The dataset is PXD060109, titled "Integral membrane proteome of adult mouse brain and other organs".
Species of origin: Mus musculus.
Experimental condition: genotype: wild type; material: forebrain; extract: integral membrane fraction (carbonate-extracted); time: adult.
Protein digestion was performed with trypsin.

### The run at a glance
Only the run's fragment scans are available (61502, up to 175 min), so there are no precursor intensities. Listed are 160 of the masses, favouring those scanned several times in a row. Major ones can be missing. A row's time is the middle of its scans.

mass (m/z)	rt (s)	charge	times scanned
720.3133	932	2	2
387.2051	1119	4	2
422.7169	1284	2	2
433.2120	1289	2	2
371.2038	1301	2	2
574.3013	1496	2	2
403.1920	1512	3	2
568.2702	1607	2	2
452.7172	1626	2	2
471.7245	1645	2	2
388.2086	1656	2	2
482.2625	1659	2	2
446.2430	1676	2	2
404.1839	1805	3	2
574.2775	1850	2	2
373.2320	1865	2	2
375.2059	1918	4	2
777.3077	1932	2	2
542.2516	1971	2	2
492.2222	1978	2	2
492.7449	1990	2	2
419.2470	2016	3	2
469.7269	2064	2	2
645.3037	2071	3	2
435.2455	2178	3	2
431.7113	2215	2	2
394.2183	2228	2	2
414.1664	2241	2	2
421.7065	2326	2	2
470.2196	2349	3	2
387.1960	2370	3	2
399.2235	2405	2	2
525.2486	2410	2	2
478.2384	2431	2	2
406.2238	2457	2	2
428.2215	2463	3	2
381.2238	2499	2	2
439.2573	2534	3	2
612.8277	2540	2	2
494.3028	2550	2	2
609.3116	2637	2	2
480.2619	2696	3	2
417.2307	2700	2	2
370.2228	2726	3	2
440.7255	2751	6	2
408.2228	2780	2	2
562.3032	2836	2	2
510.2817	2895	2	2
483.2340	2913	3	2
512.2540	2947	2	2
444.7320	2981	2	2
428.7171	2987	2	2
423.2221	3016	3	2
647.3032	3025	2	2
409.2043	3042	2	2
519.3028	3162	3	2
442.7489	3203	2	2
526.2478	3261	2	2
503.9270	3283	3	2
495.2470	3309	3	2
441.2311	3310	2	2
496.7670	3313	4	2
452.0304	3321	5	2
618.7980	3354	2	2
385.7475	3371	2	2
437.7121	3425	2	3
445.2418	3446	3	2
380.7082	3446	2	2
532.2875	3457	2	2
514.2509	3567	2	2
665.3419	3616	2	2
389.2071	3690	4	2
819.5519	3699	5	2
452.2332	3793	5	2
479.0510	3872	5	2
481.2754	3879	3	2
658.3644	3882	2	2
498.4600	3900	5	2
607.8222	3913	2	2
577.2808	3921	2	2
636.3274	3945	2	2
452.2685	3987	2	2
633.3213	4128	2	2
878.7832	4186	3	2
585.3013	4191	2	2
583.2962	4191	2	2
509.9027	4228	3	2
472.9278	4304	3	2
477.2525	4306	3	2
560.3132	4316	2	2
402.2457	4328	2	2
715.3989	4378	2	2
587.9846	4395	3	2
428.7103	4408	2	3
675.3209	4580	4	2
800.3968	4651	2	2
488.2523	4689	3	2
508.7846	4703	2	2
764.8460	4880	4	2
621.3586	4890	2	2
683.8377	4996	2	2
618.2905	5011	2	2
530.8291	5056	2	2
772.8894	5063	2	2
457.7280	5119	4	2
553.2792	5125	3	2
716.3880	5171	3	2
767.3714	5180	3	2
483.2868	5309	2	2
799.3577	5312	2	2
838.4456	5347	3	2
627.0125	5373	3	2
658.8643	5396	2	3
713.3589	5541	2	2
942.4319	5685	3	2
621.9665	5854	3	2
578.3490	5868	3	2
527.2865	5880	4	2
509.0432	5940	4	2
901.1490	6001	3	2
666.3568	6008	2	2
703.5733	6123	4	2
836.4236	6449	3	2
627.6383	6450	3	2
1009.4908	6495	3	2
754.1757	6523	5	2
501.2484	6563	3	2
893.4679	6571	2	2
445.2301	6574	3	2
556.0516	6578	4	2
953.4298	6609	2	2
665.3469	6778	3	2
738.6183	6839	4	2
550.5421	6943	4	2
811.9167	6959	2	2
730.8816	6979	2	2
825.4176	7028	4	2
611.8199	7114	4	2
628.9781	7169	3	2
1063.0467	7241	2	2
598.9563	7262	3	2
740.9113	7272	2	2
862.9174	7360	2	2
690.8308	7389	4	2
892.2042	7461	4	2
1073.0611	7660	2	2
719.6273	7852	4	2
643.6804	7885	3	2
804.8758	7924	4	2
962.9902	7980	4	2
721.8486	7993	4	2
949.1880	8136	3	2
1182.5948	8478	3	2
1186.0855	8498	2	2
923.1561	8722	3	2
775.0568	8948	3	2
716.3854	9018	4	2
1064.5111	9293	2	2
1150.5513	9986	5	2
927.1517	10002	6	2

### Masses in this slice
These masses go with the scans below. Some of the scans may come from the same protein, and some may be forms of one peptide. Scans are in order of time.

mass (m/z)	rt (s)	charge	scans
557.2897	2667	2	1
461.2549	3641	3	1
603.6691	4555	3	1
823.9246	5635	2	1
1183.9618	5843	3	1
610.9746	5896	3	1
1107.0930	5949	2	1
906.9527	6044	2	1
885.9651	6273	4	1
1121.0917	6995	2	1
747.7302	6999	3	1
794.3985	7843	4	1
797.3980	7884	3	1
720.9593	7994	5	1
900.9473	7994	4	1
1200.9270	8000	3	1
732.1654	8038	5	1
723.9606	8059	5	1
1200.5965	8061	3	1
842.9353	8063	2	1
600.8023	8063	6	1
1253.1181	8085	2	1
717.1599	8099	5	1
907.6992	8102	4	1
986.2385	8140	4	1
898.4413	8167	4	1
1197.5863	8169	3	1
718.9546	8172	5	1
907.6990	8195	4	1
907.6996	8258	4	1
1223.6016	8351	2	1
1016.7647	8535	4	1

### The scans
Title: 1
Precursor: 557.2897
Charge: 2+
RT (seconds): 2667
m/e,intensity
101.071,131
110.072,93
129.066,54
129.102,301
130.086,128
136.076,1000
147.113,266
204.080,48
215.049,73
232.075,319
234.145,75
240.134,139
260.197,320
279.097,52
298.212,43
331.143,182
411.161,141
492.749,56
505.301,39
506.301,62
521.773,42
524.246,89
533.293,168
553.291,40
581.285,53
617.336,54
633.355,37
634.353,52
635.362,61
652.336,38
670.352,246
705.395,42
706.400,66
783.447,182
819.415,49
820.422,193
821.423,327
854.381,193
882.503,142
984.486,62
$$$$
Possible peptides:
#1 AC(cam)VIHGTDLK	high
Protein: Sodium/potassium-transporting ATPase subunit alpha-3 (Atp1a3, Q6PIC6)
Annotated peaks: y2 at 260.197, b2 at 232.075, y1-18 at 129.102, y1 at 147.113, y6 at 670.352, b8 at 854.381, b3 at 331.143, y5 at 533.293, y8 at 882.503, int. HGTD at 411.161, y1-17 at 130.086, H immonium at 110.072, b5 at 581.285, a2 at 204.080, y9(2+) at 521.773, a5 at 553.291, y6-18 at 652.336

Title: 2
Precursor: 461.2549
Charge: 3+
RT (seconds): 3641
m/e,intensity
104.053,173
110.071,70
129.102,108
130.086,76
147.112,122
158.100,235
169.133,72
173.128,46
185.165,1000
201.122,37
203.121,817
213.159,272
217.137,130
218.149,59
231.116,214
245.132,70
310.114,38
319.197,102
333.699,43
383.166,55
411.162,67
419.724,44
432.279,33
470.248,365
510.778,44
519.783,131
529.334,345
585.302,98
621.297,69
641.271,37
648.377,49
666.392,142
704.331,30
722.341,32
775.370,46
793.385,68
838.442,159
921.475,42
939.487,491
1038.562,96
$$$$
Possible peptides:
#1 VIMVTGDHPITAK	high
Protein: Sodium/potassium-transporting ATPase subunit alpha-3 (Atp1a3, Q6PIC6) (or a close relative)
Annotated peaks: a2 at 185.165, int. MV-28 at 203.121, y9 at 939.487, y9(2+) at 470.248, y5 at 529.334, b2 at 213.159, int. MV at 231.116, M immonium at 104.053, y8 at 838.442, y6 at 666.392, y10(2+) at 519.783, int. IM-28 at 217.137, y1 at 147.112, y1-18 at 129.102, y3 at 319.197, y11(2+) at 585.302, y10 at 1038.562, y1-17 at 130.086, int. IM at 245.132, H immonium at 110.071, int. TGDH at 411.162, y2 at 218.149, y6-18 at 648.377, y10-18(2+) at 510.778, y8(2+) at 419.724, y6(2+) at 333.699, y9-18 at 921.475, int. GDH at 310.114, y2-17 at 201.122, y4 at 432.279

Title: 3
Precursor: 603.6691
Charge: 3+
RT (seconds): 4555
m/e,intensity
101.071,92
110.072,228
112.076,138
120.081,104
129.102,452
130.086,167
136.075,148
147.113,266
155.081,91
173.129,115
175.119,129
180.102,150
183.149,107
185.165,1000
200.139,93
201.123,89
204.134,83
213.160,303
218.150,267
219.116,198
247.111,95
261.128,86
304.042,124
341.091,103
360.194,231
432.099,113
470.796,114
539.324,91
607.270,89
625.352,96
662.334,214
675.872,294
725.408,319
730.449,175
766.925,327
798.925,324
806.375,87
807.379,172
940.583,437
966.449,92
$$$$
Against scan 2, this peptide measures about 427.24 Da heavier. Recurring here: that scan's b2, y1 and y2. Moved by the same mass, divided by the ion's charge: that scan's y11(2+) to 798.925 (y15(2+) here).
Possible peptides:
#1 VIM(ox)VTGDHPIT(fo)AKAIAK	medium
#2 VIM(ox)VTGDHPITAK(fo)AIAK	very low
Too few site-determining ions to place the modification firmly.
Protein: Sodium/potassium-transporting ATPase subunit alpha-3 (Atp1a3, Q6PIC6) (or a close relative)
Annotated peaks, taking the likeliest candidate: a2 at 185.165, y1-18 at 129.102, y9 at 940.583, y15-64(2+) at 766.925, y15(2+) at 798.925, y14(2+) at 725.408, b2 at 213.160, y13(2+) at 675.872, y2 at 218.150, y1 at 147.113, b3 at 360.194, H immonium at 110.072, int. M(ox)V-28 at 219.116, y7 at 730.449, y1-17 at 130.086, y9(2+) at 470.796, y12(2+) at 625.352, int. M(ox)V at 247.111, y2-18 at 200.139, y10(2+) at 539.324, y2-17 at 201.123, int. IM(ox) at 261.128

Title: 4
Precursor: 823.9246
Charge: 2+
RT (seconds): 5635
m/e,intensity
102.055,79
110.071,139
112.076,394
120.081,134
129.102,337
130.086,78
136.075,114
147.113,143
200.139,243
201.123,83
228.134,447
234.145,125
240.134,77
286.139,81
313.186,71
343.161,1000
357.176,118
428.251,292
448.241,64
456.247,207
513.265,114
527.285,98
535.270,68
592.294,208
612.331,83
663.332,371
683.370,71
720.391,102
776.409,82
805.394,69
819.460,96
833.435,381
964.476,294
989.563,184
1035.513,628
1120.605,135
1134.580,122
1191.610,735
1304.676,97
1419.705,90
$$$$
Possible peptides:
#1 K(fo)ADIGVAMGIAGSDVSK	fairly high
Protein: Sodium/potassium-transporting ATPase subunit alpha-3 (Atp1a3, Q6PIC6)
Annotated peaks: b3 at 343.161, y13 at 1191.610, y11 at 1035.513, b2 at 228.134, y9 at 833.435, y7 at 663.332, a1 at 129.102, y10 at 964.476, a4 at 428.251, a2 at 200.139, y6 at 592.294, b4 at 456.247, y1 at 147.113, y2 at 234.145, y12 at 1134.580, int. ADIG at 357.176, b5 at 513.265, y14 at 1304.676, y15 at 1419.705, b6 at 612.331, y8 at 776.409, int. DIG at 286.139, y1-17 at 130.086, b7 at 683.370, y5 at 535.270, y4 at 448.241

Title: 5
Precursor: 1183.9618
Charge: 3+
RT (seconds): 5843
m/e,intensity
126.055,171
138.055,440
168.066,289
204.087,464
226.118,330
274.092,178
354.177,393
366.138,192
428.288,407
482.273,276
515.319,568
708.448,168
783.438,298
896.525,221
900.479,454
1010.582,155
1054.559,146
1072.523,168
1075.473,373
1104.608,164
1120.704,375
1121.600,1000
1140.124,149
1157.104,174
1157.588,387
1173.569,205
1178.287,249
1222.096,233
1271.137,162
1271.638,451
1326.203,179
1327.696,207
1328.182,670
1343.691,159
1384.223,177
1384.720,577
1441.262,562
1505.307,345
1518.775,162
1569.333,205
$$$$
Possible peptides:
#1 TSPQQKLIIVEGC(cam)QRQGAIVAVTGDGVNDSPALK	fairly high
Protein: Sodium/potassium-transporting ATPase subunit alpha-3 (Atp1a3, Q6PIC6) (or a close relative)
Annotated peaks: y5 at 515.319, y9 at 900.479, y25(2+) isotope at 1271.638, y4 at 428.288, int. PQQ at 354.177, b7 at 783.438, int. PQQK at 482.273, precursor-17(3+) at 1178.287, b8 at 896.525, y26(2+) at 1327.696, y12 at 1173.569, y27(2+) at 1384.223, y23(2+) at 1157.104, y11 at 1072.523, y25(2+) at 1271.137, y14 at 1343.691, b19(2+) at 1054.559

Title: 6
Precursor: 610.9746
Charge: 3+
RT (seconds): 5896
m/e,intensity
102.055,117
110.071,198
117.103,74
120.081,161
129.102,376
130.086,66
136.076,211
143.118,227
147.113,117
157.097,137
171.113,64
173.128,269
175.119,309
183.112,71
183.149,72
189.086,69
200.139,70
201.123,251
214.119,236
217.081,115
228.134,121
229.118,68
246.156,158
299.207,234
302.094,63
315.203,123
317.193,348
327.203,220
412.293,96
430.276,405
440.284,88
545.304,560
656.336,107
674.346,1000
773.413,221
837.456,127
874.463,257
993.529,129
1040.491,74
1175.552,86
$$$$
Possible peptides:
#1 GVGIISEGN(deam)ETVEDIAAR	fairly high
Protein: Sodium/potassium-transporting ATPase subunit alpha-3 (Atp1a3, Q6PIC6) (or a close relative)
Annotated peaks: y6 at 674.346, y5 at 545.304, y4 at 430.276, a2 at 129.102, y3 at 317.193, y1 at 175.119, int. IS-28 at 173.128, y8 at 874.463, int. IS at 201.123, b3 at 214.119, a4 at 299.207, int. GI-28 at 143.118, y7 at 773.413, b4 at 327.203, y2 at 246.156, b2 at 157.097, E immonium at 102.055, int. SE at 217.081, y6-18 at 656.336, a5 at 412.293, b5 at 440.284, y11 at 1175.552, b11-18 at 1040.491, int. IS-18 at 183.112, int. SE-28 at 189.086, int. VE at 229.118, int. GI at 171.113

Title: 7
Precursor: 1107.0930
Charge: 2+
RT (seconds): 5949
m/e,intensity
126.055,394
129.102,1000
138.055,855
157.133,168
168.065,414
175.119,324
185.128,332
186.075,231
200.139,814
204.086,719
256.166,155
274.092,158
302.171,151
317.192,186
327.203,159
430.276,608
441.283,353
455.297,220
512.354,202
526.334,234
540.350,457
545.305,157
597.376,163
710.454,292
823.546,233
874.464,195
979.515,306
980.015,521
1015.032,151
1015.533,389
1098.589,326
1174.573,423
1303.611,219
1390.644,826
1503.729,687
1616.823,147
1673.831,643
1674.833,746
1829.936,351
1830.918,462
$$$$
Compared with scan 6, the neutral mass is about 382.27 Da heavier. The peaks in common include that scan's y1, y3, y4, y5 and y8.
Possible peptides:
#1 AIAKGVGIISEGNETVEDIAAR	high
Protein: Sodium/potassium-transporting ATPase subunit alpha-3 (Atp1a3, Q6PIC6) (or a close relative)
Annotated peaks: y13 at 1390.644, int. AK at 200.139, y16 isotope at 1674.833, y14 at 1503.729, y16 at 1673.831, y4 at 430.276, y19(2+) isotope at 980.015, b6 at 540.350, y11 at 1174.573, b5 at 441.283, y18 at 1829.936, b2 at 185.128, precursor-17(2+) at 1098.589, y1 at 175.119, y19(2+) at 979.515, b8 at 710.454, b9 at 823.546, y12 at 1303.611, a6 at 512.354, y8 at 874.464, y3 at 317.192, a2 at 157.133, b7 at 597.376, int. GVGI at 327.203, y5 at 545.305, b3 at 256.166, y20(2+) at 1015.032, y15 at 1616.823

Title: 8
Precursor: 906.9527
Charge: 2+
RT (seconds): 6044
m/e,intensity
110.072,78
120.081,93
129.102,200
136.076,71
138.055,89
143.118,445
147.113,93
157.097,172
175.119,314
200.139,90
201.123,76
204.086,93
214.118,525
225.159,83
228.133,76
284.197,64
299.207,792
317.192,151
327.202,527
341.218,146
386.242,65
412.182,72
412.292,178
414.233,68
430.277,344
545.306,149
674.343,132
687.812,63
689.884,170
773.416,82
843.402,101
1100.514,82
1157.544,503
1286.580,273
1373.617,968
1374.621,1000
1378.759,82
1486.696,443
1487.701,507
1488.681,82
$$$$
Relative to scan 6, the neutral mass is about 18.01 Da lighter. The peaks in common include scan 6's b3, b4, y1, y3, y4, y5, y6 and y7. Moved by the same mass: that scan's y11 to 1157.544.
Possible peptides:
#1 GVGIISEGN(-nh3)ETVEDIAAR	medium
Protein: Sodium/potassium-transporting ATPase subunit alpha-3 (Atp1a3, Q6PIC6) (or a close relative), if the peptide is right
Annotated peaks: y13 isotope at 1374.621, y13 at 1373.617, a4 at 299.207, b4 at 327.202, b3 at 214.118, y14 isotope at 1487.701, y11 at 1157.544, y14 at 1486.696, y4 at 430.277, y1 at 175.119, y12 at 1286.580, a2 at 129.102, b2 at 157.097, y3 at 317.192, y5 at 545.306, y6 at 674.343, y10 at 1100.514, y7 at 773.416, int. IS at 201.123, int. GII at 284.197

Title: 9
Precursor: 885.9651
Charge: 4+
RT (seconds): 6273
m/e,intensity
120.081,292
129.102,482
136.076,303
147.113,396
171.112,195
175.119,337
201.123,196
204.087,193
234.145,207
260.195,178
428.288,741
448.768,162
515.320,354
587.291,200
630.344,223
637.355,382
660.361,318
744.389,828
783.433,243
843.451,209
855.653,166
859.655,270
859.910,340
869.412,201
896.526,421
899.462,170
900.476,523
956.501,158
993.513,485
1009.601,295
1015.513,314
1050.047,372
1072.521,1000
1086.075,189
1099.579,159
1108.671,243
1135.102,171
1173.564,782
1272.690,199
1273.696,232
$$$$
Against scan 5, the neutral mass is about 9.03 Da lighter. Shared peaks include that scan's b7, b8, y4, y5, y9, y11 and y12. Shifted by that mass, divided by the ion's charge: that scan's b19(2+) to 1050.047.
Possible peptides:
#1 TSPQQKLIIVEGC(triox)QRQGAIVAVTGDGVNDSPALK	medium
Protein: Sodium/potassium-transporting ATPase subunit alpha-3 (Atp1a3, Q6PIC6) (or a close relative), if the peptide is right
Annotated peaks: y11 at 1072.521, y7 at 744.389, y12 at 1173.564, y4 at 428.288, y9 at 900.476, b18(2+) at 993.513, y1-18 at 129.102, b8 at 896.526, y1 at 147.113, b19(2+) at 1050.047, y5 at 515.320, y10 at 1015.513, b9 at 1009.601, b7 at 783.433, b10 at 1108.671, y6 at 630.344, y8 at 843.451, y12(2+) at 587.291, int. VT at 201.123, int. VA at 171.112, y2 at 260.195, b21(2+) at 1135.102, b8(2+) at 448.768, b20(2+) at 1099.579

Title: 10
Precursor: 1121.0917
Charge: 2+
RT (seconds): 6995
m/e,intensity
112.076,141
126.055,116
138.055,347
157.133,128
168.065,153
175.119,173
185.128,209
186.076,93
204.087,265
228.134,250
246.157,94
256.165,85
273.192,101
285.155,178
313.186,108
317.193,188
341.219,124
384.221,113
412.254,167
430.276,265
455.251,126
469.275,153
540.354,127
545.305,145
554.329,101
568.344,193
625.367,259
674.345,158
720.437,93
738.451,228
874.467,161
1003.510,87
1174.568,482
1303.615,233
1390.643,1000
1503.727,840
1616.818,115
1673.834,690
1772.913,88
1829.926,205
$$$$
Relative to scan 7, this peptide measures about 28.00 Da heavier. Recurring here: scan 7's y8, y11, y12, y13, y14, y15, y16 and y18. Shifted by that mass: scan 7's b5 to 469.275, b6 to 568.344, b7 to 625.367, b8 to 738.451.
Possible peptides:
#1 AIAK(fo)GVGIISEGNETVEDIAAR	fairly high
Protein: Sodium/potassium-transporting ATPase subunit alpha-3 (Atp1a3, Q6PIC6) (or a close relative)
Annotated peaks: y13 at 1390.643, y14 at 1503.727, y16 at 1673.834, y11 at 1174.568, y4 at 430.276, b7 at 625.367, int. AK(fo) at 228.134, y12 at 1303.615, b8 at 738.451, b2 at 185.128, y18 at 1829.926, b6 at 568.344, y3 at 317.193, int. AK(fo)G at 285.155, y1 at 175.119, b4 at 412.254, y8 at 874.467, y6 at 674.345, b5 at 469.275, y5 at 545.305, a2 at 157.133, int. IAK(fo) at 341.219, y15 at 1616.818, int. AK(fo)GV at 384.221, int. K(fo)GV at 313.186, y2 at 246.157, b8-18 at 720.437, y17 at 1772.913, y9 at 1003.510, b3 at 256.165

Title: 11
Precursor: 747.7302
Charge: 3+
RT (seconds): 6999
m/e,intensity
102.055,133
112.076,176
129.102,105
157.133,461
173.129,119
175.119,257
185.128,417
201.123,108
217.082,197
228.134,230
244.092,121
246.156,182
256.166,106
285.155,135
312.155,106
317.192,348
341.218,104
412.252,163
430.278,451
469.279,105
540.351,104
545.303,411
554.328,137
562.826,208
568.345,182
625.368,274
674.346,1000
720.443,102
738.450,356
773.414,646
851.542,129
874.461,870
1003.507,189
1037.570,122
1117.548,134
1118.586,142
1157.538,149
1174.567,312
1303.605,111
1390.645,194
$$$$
Same neutral mass as scan 10, at another charge and at about the same time. The peaks in common include scan 10's y4, y5, y6, y8, y9, y11, y12 and y13.
Possible peptides:
#1 AIAK(fo)GVGIISEGNETVEDIAAR	fairly high
Protein: Sodium/potassium-transporting ATPase subunit alpha-3 (Atp1a3, Q6PIC6) (or a close relative)
Annotated peaks: y6 at 674.346, y8 at 874.461, y7 at 773.414, a2 at 157.133, y4 at 430.278, b2 at 185.128, y5 at 545.303, b8 at 738.450, y3 at 317.192, y11 at 1174.567, b7 at 625.368, y1 at 175.119, int. AK(fo) at 228.134, b12(2+) at 562.826, int. SE at 217.082, y13 at 1390.645, y9 at 1003.507, b6 at 568.345, y2 at 246.156, b4 at 412.252, y11-17 at 1157.538, int. AK(fo)G at 285.155, y10 at 1117.548, E immonium at 102.055, b9 at 851.542, int. NE at 244.092, int. IS-28 at 173.129, y12 at 1303.605, int. IS at 201.123, b3 at 256.166, b5 at 469.279, a6 at 540.351, int. IAK(fo) at 341.218, b8-18 at 720.443

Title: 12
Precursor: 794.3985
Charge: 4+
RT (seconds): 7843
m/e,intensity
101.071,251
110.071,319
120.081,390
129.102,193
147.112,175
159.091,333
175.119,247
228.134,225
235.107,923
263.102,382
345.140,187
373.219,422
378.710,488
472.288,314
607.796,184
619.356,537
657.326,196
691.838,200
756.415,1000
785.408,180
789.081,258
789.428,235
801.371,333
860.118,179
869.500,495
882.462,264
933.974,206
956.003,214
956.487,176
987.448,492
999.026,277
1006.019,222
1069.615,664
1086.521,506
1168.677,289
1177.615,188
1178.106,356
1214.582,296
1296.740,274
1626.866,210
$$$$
Possible peptides:
#1 DFTSEQIDEILQNHTEIVFARTSPQQK	low
Protein: Sodium/potassium-transporting ATPase subunit alpha-3 (Atp1a3, Q6PIC6), if the peptide is right
Annotated peaks: a2 at 235.107, F immonium at 120.081, b2 at 263.102, H immonium at 110.071, y17(2+) at 999.026, Q immonium at 101.071, y16-17(2+) at 933.974, y1-18 at 129.102, y20(2+) at 1177.615, int. SEQ at 345.140, y20(3+) at 785.408, y1 at 147.112
Another precursor seems to contribute: LREDEGTWVQVSLLHFVPTR [z=3] - y1 at 175.119, y3 at 373.219, y4 at 472.288, y5 at 619.356, y6 at 756.415, b7 at 801.371, y7 at 869.500, b8 at 987.448, y9 at 1069.615, b9 at 1086.521, y10 at 1168.677, b10 at 1214.582, y11 at 1296.740

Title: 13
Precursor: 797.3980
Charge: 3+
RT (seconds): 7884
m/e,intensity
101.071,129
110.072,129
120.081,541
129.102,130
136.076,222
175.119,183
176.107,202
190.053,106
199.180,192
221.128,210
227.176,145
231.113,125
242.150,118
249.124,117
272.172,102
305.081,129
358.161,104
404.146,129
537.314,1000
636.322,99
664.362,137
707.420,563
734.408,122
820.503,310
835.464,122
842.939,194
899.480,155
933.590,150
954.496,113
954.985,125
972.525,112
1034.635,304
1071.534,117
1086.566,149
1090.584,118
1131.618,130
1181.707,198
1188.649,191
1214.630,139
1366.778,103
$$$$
Possible peptides:
#1 FTSEQIDEILQNHTEIVFAR	fairly high
Protein: Sodium/potassium-transporting ATPase subunit alpha-3 (Atp1a3, Q6PIC6)
Annotated peaks: F immonium at 120.081, a2 at 221.128, y14(2+) at 842.939, y1 at 175.119, y15(2+) at 899.480, y9 at 1086.566, y10 at 1214.630, y11(2+) at 664.362, Q immonium at 101.071, H immonium at 110.072, y16-17(2+) at 954.985, b2-18 at 231.113, y7 at 835.464, b2 at 249.124, y18(2+) at 1071.534, y16-18(2+) at 954.496, y8 at 972.525, int. IDE at 358.161

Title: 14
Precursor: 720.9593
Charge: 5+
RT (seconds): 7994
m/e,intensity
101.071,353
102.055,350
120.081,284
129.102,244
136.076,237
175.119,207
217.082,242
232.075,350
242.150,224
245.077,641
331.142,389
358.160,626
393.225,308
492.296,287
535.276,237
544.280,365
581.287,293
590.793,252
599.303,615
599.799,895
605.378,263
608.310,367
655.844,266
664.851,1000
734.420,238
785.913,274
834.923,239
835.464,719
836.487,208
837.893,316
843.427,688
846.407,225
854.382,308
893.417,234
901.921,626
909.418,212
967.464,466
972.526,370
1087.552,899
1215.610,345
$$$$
Against scan 13, the neutral mass is about 1210.59 Da heavier. The peaks in common include that scan's y1, y7 and y8.
Possible peptides:
#1 AC(cam)VIHGTDLKDFTSEQIDEILQN(deam)HTEIVFAR	high
Protein: Sodium/potassium-transporting ATPase subunit alpha-3 (Atp1a3, Q6PIC6)
Annotated peaks: y11(2+) at 664.851, y9 at 1087.552, y10-17(2+) at 599.799, y7 at 835.464, y14(2+) at 843.427, int. DE at 245.077, int. IDE at 358.160, b16(2+) at 901.921, y10-18(2+) at 599.303, b9 at 967.464, b3 at 331.142, y8 at 972.526, y10(2+) at 608.310, y9(2+) at 544.280, Q immonium at 101.071, E immonium at 102.055, b2 at 232.075, y10 at 1215.610, b15(2+) at 837.893, b8 at 854.382, y3 at 393.225, b5 at 581.287, y4 at 492.296, F immonium at 120.081, y13(2+) at 785.913, y11-18(2+) at 655.844, y5 at 605.378, int. TD at 217.082, y6 at 734.420, y9-18(2+) at 535.276, b16-17(2+) at 893.417, int. QI at 242.150, y1 at 175.119

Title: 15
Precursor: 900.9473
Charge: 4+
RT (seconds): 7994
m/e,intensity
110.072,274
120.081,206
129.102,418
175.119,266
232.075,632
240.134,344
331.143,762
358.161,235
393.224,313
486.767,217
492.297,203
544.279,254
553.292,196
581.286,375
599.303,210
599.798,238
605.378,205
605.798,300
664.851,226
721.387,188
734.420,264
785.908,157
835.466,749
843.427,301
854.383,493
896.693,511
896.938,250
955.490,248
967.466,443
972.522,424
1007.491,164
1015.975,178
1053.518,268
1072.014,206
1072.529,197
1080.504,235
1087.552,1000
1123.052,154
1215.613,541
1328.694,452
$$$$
Same neutral mass as scan 14, at another charge and at about the same time. The peaks in common include scan 14's y7, y8, y9, y9(2+), y10, y11(2+), y13(2+) and y14(2+).
Possible peptides:
#1 AC(cam)VIHGTDLKDFTSEQIDEILQN(deam)HTEIVFAR	high
Protein: Sodium/potassium-transporting ATPase subunit alpha-3 (Atp1a3, Q6PIC6)
Annotated peaks: y9 at 1087.552, b3 at 331.143, y7 at 835.466, b2 at 232.075, y10 at 1215.613, precursor-17(4+) at 896.693, b8 at 854.383, y11 at 1328.694, b9 at 967.466, y8 at 972.522, b5 at 581.286, y3 at 393.224, y14(2+) at 843.427, b11(2+) at 605.798, H immonium at 110.072, y1 at 175.119, y6 at 734.420, y9(2+) at 544.279, precursor-17(4+) isotope at 896.938, y8-17 at 955.490, y10-17(2+) at 599.798, int. IDE at 358.161, b19(2+) at 1080.504, y11(2+) at 664.851, y8(2+) at 486.767, y10-18(2+) at 599.303, F immonium at 120.081, y5 at 605.378, y4 at 492.297, a5 at 553.292, y12(2+) at 721.387, b18(2+) at 1015.975, y26(3+) at 1007.491, y13(2+) at 785.908

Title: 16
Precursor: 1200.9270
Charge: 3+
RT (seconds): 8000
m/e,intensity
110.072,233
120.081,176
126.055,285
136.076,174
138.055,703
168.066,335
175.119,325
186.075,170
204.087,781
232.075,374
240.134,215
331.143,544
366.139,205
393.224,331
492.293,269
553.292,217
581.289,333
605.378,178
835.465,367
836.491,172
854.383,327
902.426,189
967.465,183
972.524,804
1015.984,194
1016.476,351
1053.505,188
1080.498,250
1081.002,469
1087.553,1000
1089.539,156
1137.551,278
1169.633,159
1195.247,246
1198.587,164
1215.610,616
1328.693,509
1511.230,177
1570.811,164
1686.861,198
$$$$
The same neutral mass as scan 15, in a different charge state and at about the same time. Recurring here: that scan's y3, y4, y5, y7, y8, y9, y10 and y11.
Possible peptides:
#1 AC(cam)VIHGTDLKDFTSEQIDEILQN(deam)HTEIVFAR	high
Protein: Sodium/potassium-transporting ATPase subunit alpha-3 (Atp1a3, Q6PIC6)
Annotated peaks: y9 at 1087.553, y8 at 972.524, y10 at 1215.610, b3 at 331.143, y11 at 1328.693, b19(2+) isotope at 1081.002, b2 at 232.075, y7 at 835.465, b5 at 581.289, y3 at 393.224, b8 at 854.383, y1 at 175.119, y4 at 492.293, b19(2+) at 1080.498, precursor-17(3+) at 1195.247, H immonium at 110.072, a5 at 553.292, b18(2+) at 1015.984, b9 at 967.465, y5 at 605.378, F immonium at 120.081, y10-17 at 1198.587, y13 at 1570.811

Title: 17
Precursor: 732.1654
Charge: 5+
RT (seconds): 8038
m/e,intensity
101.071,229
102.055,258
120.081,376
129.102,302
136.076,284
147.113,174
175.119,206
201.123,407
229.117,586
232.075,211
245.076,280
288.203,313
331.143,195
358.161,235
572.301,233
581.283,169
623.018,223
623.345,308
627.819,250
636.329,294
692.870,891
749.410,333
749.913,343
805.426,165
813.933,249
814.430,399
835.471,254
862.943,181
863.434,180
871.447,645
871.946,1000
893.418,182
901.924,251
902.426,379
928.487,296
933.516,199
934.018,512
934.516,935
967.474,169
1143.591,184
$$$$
Possible peptides:
#1 AC(cam)VIHGTDLKDFTSEQIDEILQNH(cam)TEIVFAR	low
Protein: Sodium/potassium-transporting ATPase subunit alpha-3 (Atp1a3, Q6PIC6), if the peptide is right
Annotated peaks: y14(2+) isotope at 871.946, y11(2+) at 692.870, y14(2+) at 871.447, int. DL at 229.117, int. DL-28 at 201.123, y13(2+) isotope at 814.430, b16(2+) isotope at 902.426, F immonium at 120.081, y12(2+) isotope at 749.913, y12(2+) at 749.410, y10(2+) at 636.329, int. DE at 245.076, E immonium at 102.055, y7 at 835.471, b16(2+) at 901.924, y10-17(2+) at 627.819, y13(2+) at 813.933, int. IDE at 358.161, y9(2+) at 572.301, Q immonium at 101.071, b2 at 232.075, y1 at 175.119, b3 at 331.143, y9 at 1143.591, b5 at 581.283, b9 at 967.474, y13-17(2+) at 805.426

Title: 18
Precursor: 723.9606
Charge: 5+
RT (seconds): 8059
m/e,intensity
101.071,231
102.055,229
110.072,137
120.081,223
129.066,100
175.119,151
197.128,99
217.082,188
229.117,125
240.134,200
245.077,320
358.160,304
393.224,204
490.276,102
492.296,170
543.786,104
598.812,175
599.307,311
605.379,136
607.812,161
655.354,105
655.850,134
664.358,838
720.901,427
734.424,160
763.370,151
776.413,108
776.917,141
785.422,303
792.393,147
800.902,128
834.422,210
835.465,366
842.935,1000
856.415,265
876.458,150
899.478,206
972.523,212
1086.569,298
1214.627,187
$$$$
Possible peptides:
#1 AC(cam)VIH(ox)GTDLKDFTSEQIDEILQNHTEIVFAR	very low
Protein: Sodium/potassium-transporting ATPase subunit alpha-3 (Atp1a3, Q6PIC6), if the peptide is right
Annotated peaks: y14(2+) at 842.935, y11(2+) at 664.358, y12(2+) at 720.901, y7 at 835.465, int. DE at 245.077, y10-17(2+) at 599.307, int. IDE at 358.160, y13(2+) at 785.422, y9 at 1086.569, Q immonium at 101.071, E immonium at 102.055, F immonium at 120.081, y8 at 972.523, y14-17(2+) at 834.422, y15(2+) at 899.478, y3 at 393.224, int. TD at 217.082, y10 at 1214.627, y10-18(2+) at 598.812, y4 at 492.296, y10(2+) at 607.812, y6 at 734.424, y1 at 175.119, y13-18(2+) isotope at 776.917, H immonium at 110.072, y5 at 605.379, y11-17(2+) at 655.850, int. DL at 229.117, y13-18(2+) at 776.413, y11-18(2+) at 655.354, y9(2+) at 543.786

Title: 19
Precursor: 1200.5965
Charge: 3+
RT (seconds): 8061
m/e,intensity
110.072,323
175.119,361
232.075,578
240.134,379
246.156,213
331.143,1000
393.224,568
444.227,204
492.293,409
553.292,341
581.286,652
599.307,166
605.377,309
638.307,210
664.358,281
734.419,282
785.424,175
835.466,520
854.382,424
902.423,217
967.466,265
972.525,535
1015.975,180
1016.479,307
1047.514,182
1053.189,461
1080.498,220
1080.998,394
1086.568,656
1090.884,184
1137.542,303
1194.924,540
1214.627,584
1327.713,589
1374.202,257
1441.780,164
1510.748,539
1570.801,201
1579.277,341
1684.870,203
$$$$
Against scan 16, the neutral mass is about 0.99 Da lighter. The peaks in common include scan 16's b18(2+), b19(2+), y1, y3, y4, y5, y7 and y8. Moved by the same mass: scan 16's y9 to 1086.568, y10 to 1214.627, y11 to 1327.713.
Possible peptides:
#1 AC(cam)VIHGTDLKDFTSEQIDEILQNHTEIVFAR	high
Protein: Sodium/potassium-transporting ATPase subunit alpha-3 (Atp1a3, Q6PIC6)
Annotated peaks: b3 at 331.143, y9 at 1086.568, b5 at 581.286, y11 at 1327.713, y10 at 1214.627, b2 at 232.075, y3 at 393.224, precursor-17(3+) at 1194.924, y8 at 972.525, y7 at 835.466, b8 at 854.382, y4 at 492.293, b19(2+) isotope at 1080.998, y1 at 175.119, a5 at 553.292, H immonium at 110.072, y5 at 605.377, b18(2+) isotope at 1016.479, y6 at 734.419, y11(2+) at 664.358, b9 at 967.466, b19(2+) at 1080.498, y2 at 246.156, b6 at 638.307, b4 at 444.227, y14 at 1684.870, b18(2+) at 1015.975, y13(2+) at 785.424, y10-17(2+) at 599.307

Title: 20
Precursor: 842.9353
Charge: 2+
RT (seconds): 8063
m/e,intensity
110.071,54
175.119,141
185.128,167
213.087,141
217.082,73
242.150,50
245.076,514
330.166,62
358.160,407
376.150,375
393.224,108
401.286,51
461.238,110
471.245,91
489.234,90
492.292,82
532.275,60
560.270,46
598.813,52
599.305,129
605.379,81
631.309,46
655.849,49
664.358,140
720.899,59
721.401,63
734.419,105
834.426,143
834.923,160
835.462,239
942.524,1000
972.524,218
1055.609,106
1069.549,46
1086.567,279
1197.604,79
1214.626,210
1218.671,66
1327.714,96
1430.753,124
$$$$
Relative to scan 13, this peptide measures about 705.32 Da lighter. The peaks in common include scan 13's y1, y7, y8, y9, y10 and y11(2+).
Possible peptides:
#1 DEILQNHTEIVFAR	high
Protein: Sodium/potassium-transporting ATPase subunit alpha-3 (Atp1a3, Q6PIC6)
Annotated peaks: b2 at 245.076, b3 at 358.160, y9 at 1086.567, y7 at 835.462, y8 at 972.524, y10 at 1214.626, precursor-17(2+) isotope at 834.923, precursor-17(2+) at 834.426, y1 at 175.119, y11(2+) at 664.358, b5 at 599.305, y3 at 393.224, y6 at 734.419, y11 at 1327.714, b4 at 471.245, y4 at 492.292, y5 at 605.379, y10-17 at 1197.604, a2 at 217.082, y12(2+) isotope at 721.401, a3 at 330.166, y12(2+) at 720.899, H immonium at 110.071, y10-18(2+) at 598.813, int. LQ at 242.150, y11-17(2+) at 655.849, y9-17 at 1069.549

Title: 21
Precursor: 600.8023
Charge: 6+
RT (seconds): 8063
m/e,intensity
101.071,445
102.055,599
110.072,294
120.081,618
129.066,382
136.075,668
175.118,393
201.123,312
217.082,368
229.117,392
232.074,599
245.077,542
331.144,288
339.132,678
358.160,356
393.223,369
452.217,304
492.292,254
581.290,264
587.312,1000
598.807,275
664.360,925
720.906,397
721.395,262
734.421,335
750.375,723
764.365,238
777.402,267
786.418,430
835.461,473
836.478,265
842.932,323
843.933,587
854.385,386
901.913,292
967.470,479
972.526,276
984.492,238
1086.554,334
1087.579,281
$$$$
Same neutral mass as scan 19, at another charge and at about the same time. The peaks in common include scan 19's y1, y3, y4, y6, y7, y8, y9 and y11(2+).
Possible peptides:
#1 AC(cam)VIHGTDLKDFTSEQIDEILQNHTEIVFAR	high
Protein: Sodium/potassium-transporting ATPase subunit alpha-3 (Atp1a3, Q6PIC6)
Annotated peaks: y11(2+) at 664.360, F immonium at 120.081, b2 at 232.074, E immonium at 102.055, int. DE at 245.077, b9 at 967.470, y7 at 835.461, Q immonium at 101.071, y12(2+) at 720.906, y1 at 175.118, int. DL at 229.117, b8 at 854.385, y3 at 393.223, int. TD at 217.082, int. IDE at 358.160, y6 at 734.421, y9 at 1086.554, y14(2+) at 842.932, int. DL-28 at 201.123, H immonium at 110.072, b16(2+) at 901.913, b3 at 331.144, y8 at 972.526, y10-18(2+) at 598.807, b5 at 581.290, y4 at 492.292, b14-18(2+) at 764.365

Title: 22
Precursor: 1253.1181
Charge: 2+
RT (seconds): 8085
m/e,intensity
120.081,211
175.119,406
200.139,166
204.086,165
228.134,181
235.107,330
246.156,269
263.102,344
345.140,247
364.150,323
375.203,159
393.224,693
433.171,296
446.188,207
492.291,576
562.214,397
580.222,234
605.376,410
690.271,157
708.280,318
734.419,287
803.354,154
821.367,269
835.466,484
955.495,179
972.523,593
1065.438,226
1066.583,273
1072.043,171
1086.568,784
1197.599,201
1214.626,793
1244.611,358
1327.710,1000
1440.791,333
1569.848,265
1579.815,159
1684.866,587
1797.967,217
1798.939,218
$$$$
Compared with scan 13, this peptide measures about 115.05 Da heavier. The peaks in common include scan 13's y1, y7, y8, y9 and y10.
Possible peptides:
#1 DFTSEQIDEILQNHTEIVFAR	high
Protein: Sodium/potassium-transporting ATPase subunit alpha-3 (Atp1a3, Q6PIC6)
Annotated peaks: y11 at 1327.710, y10 at 1214.626, y9 at 1086.568, y3 at 393.224, y8 at 972.523, y14 at 1684.866, y4 at 492.291, y7 at 835.466, y5 at 605.376, y1 at 175.119, b5-18 at 562.214, precursor-17(2+) at 1244.611, b2 at 263.102, y12 at 1440.791, a2 at 235.107, b3 at 364.150, b6 at 708.280, b4-18 at 433.171, y6 at 734.419, y2 at 246.156, b7 at 821.367, y13 at 1569.848, int. SEQ at 345.140, b5 at 580.222, b9 at 1065.438, F immonium at 120.081, int. TSEQ at 446.188, y10-17 at 1197.599, y8-17 at 955.495, b6-18 at 690.271, b7-18 at 803.354

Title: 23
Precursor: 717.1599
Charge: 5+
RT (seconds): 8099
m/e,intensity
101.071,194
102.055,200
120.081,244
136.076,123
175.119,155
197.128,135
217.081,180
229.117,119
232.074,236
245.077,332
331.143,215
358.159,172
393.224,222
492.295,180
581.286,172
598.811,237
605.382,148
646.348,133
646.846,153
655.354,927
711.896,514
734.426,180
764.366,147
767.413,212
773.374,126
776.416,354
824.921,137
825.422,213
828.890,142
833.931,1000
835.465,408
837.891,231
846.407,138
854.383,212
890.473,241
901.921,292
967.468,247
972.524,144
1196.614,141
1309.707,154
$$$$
Possible peptides: unknown

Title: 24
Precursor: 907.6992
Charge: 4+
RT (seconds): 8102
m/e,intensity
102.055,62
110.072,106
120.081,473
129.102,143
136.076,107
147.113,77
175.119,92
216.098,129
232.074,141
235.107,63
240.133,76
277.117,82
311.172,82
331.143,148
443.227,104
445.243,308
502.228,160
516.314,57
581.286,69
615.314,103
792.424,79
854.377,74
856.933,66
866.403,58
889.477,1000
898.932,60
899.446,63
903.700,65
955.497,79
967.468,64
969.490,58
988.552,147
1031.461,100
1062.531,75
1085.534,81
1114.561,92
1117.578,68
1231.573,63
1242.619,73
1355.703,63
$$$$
Possible peptides:
#1 AC(cam)VIHGTDLKDFTSEQIDEILQNHT(fo)EIVFAR	very low
Protein: Sodium/potassium-transporting ATPase subunit alpha-3 (Atp1a3, Q6PIC6), if the peptide is right
Annotated peaks: F immonium at 120.081, b3 at 331.143, b2 at 232.074, H immonium at 110.072, y1 at 175.119, y9 at 1114.561, y18(2+) at 1085.534, b8 at 854.377, y10 at 1242.619, b5 at 581.286, y14(2+) at 856.933, b9 at 967.468, y11 at 1355.703, E immonium at 102.055

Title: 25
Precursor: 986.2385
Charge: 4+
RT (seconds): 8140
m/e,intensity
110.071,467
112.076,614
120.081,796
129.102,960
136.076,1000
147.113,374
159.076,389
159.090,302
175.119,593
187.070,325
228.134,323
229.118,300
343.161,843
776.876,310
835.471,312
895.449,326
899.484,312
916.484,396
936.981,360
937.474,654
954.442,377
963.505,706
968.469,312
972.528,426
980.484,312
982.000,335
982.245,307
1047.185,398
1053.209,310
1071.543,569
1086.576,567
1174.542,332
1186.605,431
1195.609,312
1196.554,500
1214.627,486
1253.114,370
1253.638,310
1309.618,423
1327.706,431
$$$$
Possible peptides:
#1 DAK(fo)AC(cam)VIHGTDLKDFTSEQIDEILQNHTEIVFAR	very low
#2 DAKAC(cam)VIHGT(fo)DLKDFTSEQIDEILQNHTEIVFAR	very low
Too few site-determining ions to place the modification firmly.
Protein: Sodium/potassium-transporting ATPase subunit alpha-3 (Atp1a3, Q6PIC6), if the peptide is right
Annotated peaks, taking the likeliest candidate: b3 at 343.161, F immonium at 120.081, y16(2+) at 963.505, y1 at 175.119, y18(2+) at 1071.543, y9 at 1086.576, b11 at 1196.554, y10 at 1214.627, H immonium at 110.071, y20-18(2+) at 1186.605, y11 at 1327.706, y8 at 972.528, b12 at 1309.618, a2 at 159.076, y21(2+) at 1253.114, b2 at 187.070, int. AK(fo) at 228.134, y15(2+) at 899.484, y7 at 835.471, y20(2+) at 1195.609, b14(2+) at 776.876, int. DL at 229.118

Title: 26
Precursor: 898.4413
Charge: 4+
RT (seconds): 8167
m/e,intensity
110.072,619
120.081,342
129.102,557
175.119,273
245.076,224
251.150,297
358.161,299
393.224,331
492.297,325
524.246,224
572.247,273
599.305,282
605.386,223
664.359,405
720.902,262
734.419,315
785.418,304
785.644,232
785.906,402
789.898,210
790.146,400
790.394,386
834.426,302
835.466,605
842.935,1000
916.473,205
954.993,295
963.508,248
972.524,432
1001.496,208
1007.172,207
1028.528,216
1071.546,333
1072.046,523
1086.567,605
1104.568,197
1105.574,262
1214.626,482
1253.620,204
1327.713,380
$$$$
Compared with scan 19, this peptide measures about 9.03 Da lighter. The peaks in common include that scan's y6, y7, y8, y9, y10, y11, y11(2+) and y13(2+). Moved by the same mass: that scan's b5 to 572.247.
Possible peptides:
#1 AC(triox)VIHGTDLKDFTSEQIDEILQNHTEIVFAR	medium
Protein: Sodium/potassium-transporting ATPase subunit alpha-3 (Atp1a3, Q6PIC6), if the peptide is right
Annotated peaks: y14(2+) at 842.935, H immonium at 110.072, y9 at 1086.567, y7 at 835.466, y18(2+) isotope at 1072.046, y10 at 1214.626, y8 at 972.524, y11(2+) at 664.359, y11 at 1327.713, F immonium at 120.081, y18(2+) at 1071.546, y3 at 393.224, y4 at 492.297, y6 at 734.419, y13(2+) at 785.418, y14-17(2+) at 834.426, int. IDE at 358.161, int. IH at 251.150, y16-17(2+) at 954.993, y10-17(2+) at 599.305, b5 at 572.247, y1 at 175.119, y12(2+) at 720.902, y16(2+) at 963.508, int. DE at 245.076, y26(3+) at 1007.172

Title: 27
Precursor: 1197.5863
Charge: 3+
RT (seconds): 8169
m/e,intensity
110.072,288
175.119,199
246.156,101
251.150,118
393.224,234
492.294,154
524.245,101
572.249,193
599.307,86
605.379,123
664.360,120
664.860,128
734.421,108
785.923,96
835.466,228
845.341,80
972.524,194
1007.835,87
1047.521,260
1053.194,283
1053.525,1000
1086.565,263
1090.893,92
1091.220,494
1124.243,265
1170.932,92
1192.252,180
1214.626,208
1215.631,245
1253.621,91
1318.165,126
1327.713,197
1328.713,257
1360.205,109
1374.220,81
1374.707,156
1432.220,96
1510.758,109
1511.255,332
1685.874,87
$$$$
Possible peptides:
#1 AC(triox)VIHGTDLKDFTSEQIDEILQNHTEIVFAR	very low
Protein: Sodium/potassium-transporting ATPase subunit alpha-3 (Atp1a3, Q6PIC6), if the peptide is right
Annotated peaks: H immonium at 110.072, y9 at 1086.565, y11 isotope at 1328.713, y10 isotope at 1215.631, y3 at 393.224, y7 at 835.466, y10 at 1214.626, y1 at 175.119, y11 at 1327.713, y8 at 972.524, b5 at 572.249, y4 at 492.294, y11(2+) isotope at 664.860, y5 at 605.379, y11(2+) at 664.360, y6 at 734.421, y2 at 246.156, y10-17(2+) at 599.307, b8 at 845.341

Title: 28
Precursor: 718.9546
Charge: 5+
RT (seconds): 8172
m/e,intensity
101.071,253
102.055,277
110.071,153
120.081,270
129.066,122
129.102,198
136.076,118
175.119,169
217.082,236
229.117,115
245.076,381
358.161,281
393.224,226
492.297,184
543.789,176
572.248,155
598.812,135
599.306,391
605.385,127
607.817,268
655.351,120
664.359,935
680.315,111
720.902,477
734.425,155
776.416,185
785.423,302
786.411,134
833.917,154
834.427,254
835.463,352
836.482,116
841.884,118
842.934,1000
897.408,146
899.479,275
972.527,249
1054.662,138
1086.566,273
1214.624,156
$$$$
Compared with scan 19, the neutral mass is about 9.03 Da lighter. Recurring here: that scan's y5, y6, y7, y8, y9, y10, y11(2+) and y13(2+). Moved by the same mass: that scan's b5 to 572.248.
Possible peptides:
#1 AC(triox)VIHGTDLKDFTSEQIDEILQNHTEIVFAR	medium
Protein: Sodium/potassium-transporting ATPase subunit alpha-3 (Atp1a3, Q6PIC6), if the peptide is right
Annotated peaks: y14(2+) at 842.934, y11(2+) at 664.359, y12(2+) at 720.902, y10-17(2+) at 599.306, int. DE at 245.076, y7 at 835.463, y13(2+) at 785.423, int. IDE at 358.161, E immonium at 102.055, y15(2+) at 899.479, y9 at 1086.566, F immonium at 120.081, y10(2+) at 607.817, y14-17(2+) at 834.427, Q immonium at 101.071, y8 at 972.527, int. TD at 217.082, y3 at 393.224, y13-18(2+) at 776.416, y4 at 492.297, y9(2+) at 543.789, y1 at 175.119, y10 at 1214.624, y6 at 734.425, b5 at 572.248, H immonium at 110.071, b16(2+) at 897.408, y10-18(2+) at 598.812, y5 at 605.385, y11-18(2+) at 655.351, int. DL at 229.117

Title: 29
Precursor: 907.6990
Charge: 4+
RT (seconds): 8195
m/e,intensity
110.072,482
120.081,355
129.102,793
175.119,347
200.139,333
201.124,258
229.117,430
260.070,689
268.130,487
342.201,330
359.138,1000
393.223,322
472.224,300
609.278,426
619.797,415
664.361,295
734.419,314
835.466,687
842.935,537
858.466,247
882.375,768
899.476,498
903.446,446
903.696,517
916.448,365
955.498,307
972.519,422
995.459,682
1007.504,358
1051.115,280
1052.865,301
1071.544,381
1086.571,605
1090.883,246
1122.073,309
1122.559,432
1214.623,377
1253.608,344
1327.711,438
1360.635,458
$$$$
Relative to scan 21, this peptide measures about 28.00 Da heavier. Shared peaks include scan 21's y1, y3, y6, y7, y8, y9, y11(2+) and y14(2+). Shifted by that mass: scan 21's b2 to 260.070, b3 to 359.138, b5 to 609.278, b8 to 882.375, b9 to 995.459.
Possible peptides:
#1 (fo)-AC(cam)VIHGTDLKDFTSEQIDEILQNHTEIVFAR	fairly high
Protein: Sodium/potassium-transporting ATPase subunit alpha-3 (Atp1a3, Q6PIC6)
Annotated peaks: b3 at 359.138, b8 at 882.375, b2 at 260.070, y7 at 835.466, b9 at 995.459, y9 at 1086.571, y14(2+) at 842.935, precursor-17(4+) isotope at 903.696, y15(2+) at 899.476, H immonium at 110.072, precursor-17(4+) at 903.446, y11 at 1327.711, int. DL at 229.117, b5 at 609.278, y8 at 972.519, b11(2+) at 619.797, y18(2+) at 1071.544, y10 at 1214.623, F immonium at 120.081, y1 at 175.119, int. EIV at 342.201, y3 at 393.223, y6 at 734.419, y19(2+) at 1122.073, y8-17 at 955.498, y27(3+) at 1052.865, b4 at 472.224, y11(2+) at 664.361, int. DL-28 at 201.124

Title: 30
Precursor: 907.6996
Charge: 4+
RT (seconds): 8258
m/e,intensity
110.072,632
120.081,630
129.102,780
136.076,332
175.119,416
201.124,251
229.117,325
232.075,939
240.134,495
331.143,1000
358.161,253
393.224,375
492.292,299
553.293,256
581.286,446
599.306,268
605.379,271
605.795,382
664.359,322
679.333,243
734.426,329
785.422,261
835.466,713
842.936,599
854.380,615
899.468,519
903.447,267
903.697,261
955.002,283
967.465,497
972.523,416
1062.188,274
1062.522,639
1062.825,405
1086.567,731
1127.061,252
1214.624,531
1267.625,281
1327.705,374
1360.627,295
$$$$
The same precursor as scan 29. A modification may sit on another residue here, which would move the fragments between the two sites. Recurring here: scan 29's y6, y7, y8, y9, y10, y11, y11(2+) and y14(2+).
Possible peptides:
#1 AC(cam)VIHGTDLKDFTS(fo)EQIDEILQNHTEIVFAR	low
#2 AC(cam)VIHGTDLKDFT(fo)SEQIDEILQNHTEIVFAR	very low
Too few site-determining ions to place the modification firmly.
Protein: Sodium/potassium-transporting ATPase subunit alpha-3 (Atp1a3, Q6PIC6)
Annotated peaks, taking the likeliest candidate: b3 at 331.143, b2 at 232.075, y9 at 1086.567, y7 at 835.466, y27(3+) isotope at 1062.522, H immonium at 110.072, F immonium at 120.081, b8 at 854.380, y14(2+) at 842.936, y10 at 1214.624, b9 at 967.465, b5 at 581.286, y1 at 175.119, y8 at 972.523, b11(2+) at 605.795, y3 at 393.224, y11 at 1327.705, y6 at 734.426, int. DL at 229.117, y11(2+) at 664.359, y4 at 492.292, y16-17(2+) at 955.002, y27(3+) at 1062.188, y5 at 605.379, y10-17(2+) at 599.306, precursor-17(4+) at 903.447, precursor-17(4+) isotope at 903.697, y13(2+) at 785.422, a5 at 553.293, int. IDE at 358.161, y19-18(2+) at 1127.061, int. DL-28 at 201.124, b12(2+) at 679.333

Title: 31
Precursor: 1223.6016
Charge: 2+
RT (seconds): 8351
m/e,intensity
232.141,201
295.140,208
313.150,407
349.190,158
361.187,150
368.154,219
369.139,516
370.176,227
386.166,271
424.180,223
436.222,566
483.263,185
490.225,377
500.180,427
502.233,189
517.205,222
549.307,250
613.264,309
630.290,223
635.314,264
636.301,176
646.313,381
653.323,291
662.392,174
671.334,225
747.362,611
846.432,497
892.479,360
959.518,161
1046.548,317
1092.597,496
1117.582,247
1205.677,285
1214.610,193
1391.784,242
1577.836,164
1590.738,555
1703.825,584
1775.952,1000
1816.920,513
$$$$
Possible peptides:
#1 QAADMILLD(-h2o)DNFASIVTGVEEGR	low
#2 QAADMILLDD(-h2o)NFASIVTGVEEGR	low
Too few site-determining ions to place the modification firmly.
Protein: Sodium/potassium-transporting ATPase subunit alpha-3 (Atp1a3, Q6PIC6) (or a close relative)
Annotated peaks, taking the likeliest candidate: y7 at 747.362, y16 at 1703.825, y15 at 1590.738, b4-17 at 369.139, y17 at 1816.920, y8 at 846.432, b5-17 at 500.180, y6 at 646.313, y4 at 490.225, y10 at 1046.548, b6-17 at 613.264, b4 at 386.166, y11 at 1117.582, b6 at 630.290, b5 at 517.205, b4-18 at 368.154, y2 at 232.141, y9 at 959.518, y3 at 361.187

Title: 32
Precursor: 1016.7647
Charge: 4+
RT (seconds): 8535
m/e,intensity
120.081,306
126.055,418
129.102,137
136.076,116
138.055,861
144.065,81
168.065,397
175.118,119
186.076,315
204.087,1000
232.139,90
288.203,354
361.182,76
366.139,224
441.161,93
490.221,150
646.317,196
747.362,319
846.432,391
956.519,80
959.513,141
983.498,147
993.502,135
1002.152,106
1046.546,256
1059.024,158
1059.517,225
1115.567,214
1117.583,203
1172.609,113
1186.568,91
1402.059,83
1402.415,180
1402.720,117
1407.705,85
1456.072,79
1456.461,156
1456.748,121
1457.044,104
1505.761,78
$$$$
Possible peptides:
#1 KADIGVAMGIAGSDVSKQAADMILLDDNFASIVTGVEEGR	fairly high
Protein: Sodium/potassium-transporting ATPase subunit alpha-3 (Atp1a3, Q6PIC6)
Annotated peaks: y8 at 846.432, y7 at 747.362, F immonium at 120.081, y10 at 1046.546, b22(2+) isotope at 1059.517, b23(2+) at 1115.567, y11 at 1117.583, y6 at 646.317, b22(2+) at 1059.024, y4 at 490.221, y9 at 959.513, b21(2+) at 993.502, y1 at 175.118, y2 at 232.139, b10 at 956.519, y3 at 361.182

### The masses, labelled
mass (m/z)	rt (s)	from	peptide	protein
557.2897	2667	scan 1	AC(cam)VIHGTDLK	Atp1a3
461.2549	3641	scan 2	VIMVTGDHPITAK	Atp1a3 (or a close relative)
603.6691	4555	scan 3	VIM(ox)VTGDHPIT(fo)AKAIAK (site uncertain)	Atp1a3 (or a close relative)
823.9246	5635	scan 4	K(fo)ADIGVAMGIAGSDVSK	Atp1a3
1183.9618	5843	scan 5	TSPQQKLIIVEGC(cam)QRQGAIVAVTGDGVNDSPALK	Atp1a3 (or a close relative)
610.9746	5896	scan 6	GVGIISEGN(deam)ETVEDIAAR	Atp1a3 (or a close relative)
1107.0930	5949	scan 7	AIAKGVGIISEGNETVEDIAAR	Atp1a3 (or a close relative)
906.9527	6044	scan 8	GVGIISEGN(-nh3)ETVEDIAAR (uncertain)	Atp1a3 (or a close relative), if the peptide is right
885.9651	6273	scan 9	TSPQQKLIIVEGC(triox)QRQGAIVAVTGDGVNDSPALK (uncertain)	Atp1a3 (or a close relative), if the peptide is right
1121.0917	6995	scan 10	AIAK(fo)GVGIISEGNETVEDIAAR	Atp1a3 (or a close relative)
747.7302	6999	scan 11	AIAK(fo)GVGIISEGNETVEDIAAR	Atp1a3 (or a close relative)
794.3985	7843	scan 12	DFTSEQIDEILQNHTEIVFARTSPQQK (uncertain)	Atp1a3, if the peptide is right
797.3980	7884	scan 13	FTSEQIDEILQNHTEIVFAR	Atp1a3
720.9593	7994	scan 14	AC(cam)VIHGTDLKDFTSEQIDEILQN(deam)HTEIVFAR	Atp1a3
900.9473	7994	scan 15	AC(cam)VIHGTDLKDFTSEQIDEILQN(deam)HTEIVFAR	Atp1a3
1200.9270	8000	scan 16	AC(cam)VIHGTDLKDFTSEQIDEILQN(deam)HTEIVFAR	Atp1a3
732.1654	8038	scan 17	AC(cam)VIHGTDLKDFTSEQIDEILQNH(cam)TEIVFAR (only a guess)	Atp1a3, if the peptide is right
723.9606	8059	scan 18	AC(cam)VIH(ox)GTDLKDFTSEQIDEILQNHTEIVFAR (only a guess)	Atp1a3, if the peptide is right
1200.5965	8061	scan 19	AC(cam)VIHGTDLKDFTSEQIDEILQNHTEIVFAR	Atp1a3
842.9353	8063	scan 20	DEILQNHTEIVFAR	Atp1a3
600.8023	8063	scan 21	AC(cam)VIHGTDLKDFTSEQIDEILQNHTEIVFAR	Atp1a3
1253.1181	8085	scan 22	DFTSEQIDEILQNHTEIVFAR	Atp1a3
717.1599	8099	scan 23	unknown	-
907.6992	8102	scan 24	AC(cam)VIHGTDLKDFTSEQIDEILQNHT(fo)EIVFAR (only a guess)	Atp1a3, if the peptide is right
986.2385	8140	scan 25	DAK(fo)AC(cam)VIHGTDLKDFTSEQIDEILQNHTEIVFAR (only a guess)	Atp1a3, if the peptide is right
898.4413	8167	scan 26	AC(triox)VIHGTDLKDFTSEQIDEILQNHTEIVFAR (uncertain)	Atp1a3, if the peptide is right
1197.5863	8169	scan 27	AC(triox)VIHGTDLKDFTSEQIDEILQNHTEIVFAR (only a guess)	Atp1a3, if the peptide is right
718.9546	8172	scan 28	AC(triox)VIHGTDLKDFTSEQIDEILQNHTEIVFAR (uncertain)	Atp1a3, if the peptide is right
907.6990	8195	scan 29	(fo)-AC(cam)VIHGTDLKDFTSEQIDEILQNHTEIVFAR	Atp1a3
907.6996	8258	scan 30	AC(cam)VIHGTDLKDFTS(fo)EQIDEILQNHTEIVFAR (site uncertain)	Atp1a3
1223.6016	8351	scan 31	QAADMILLD(-h2o)DNFASIVTGVEEGR (site uncertain)	Atp1a3 (or a close relative)
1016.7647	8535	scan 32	KADIGVAMGIAGSDVSKQAADMILLDDNFASIVTGVEEGR	Atp1a3

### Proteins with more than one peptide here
- Scans 1, 2, 3, 4, 5, 6, 7, 10, 11, 13, 14, 15, 16, 19, 20, 21, 22, 29, 30, 31 and 32: 13 peptides of Sodium/potassium-transporting ATPase subunit alpha-3 (Atp1a3, Q6PIC6). These scans cover residues 603-637 and 652-756 of its 1013 residues. 6 of the peptides could also come from a close relative. Scans 8, 9, 12, 17, 18, 24, 25, 26, 27 and 28 may belong here too.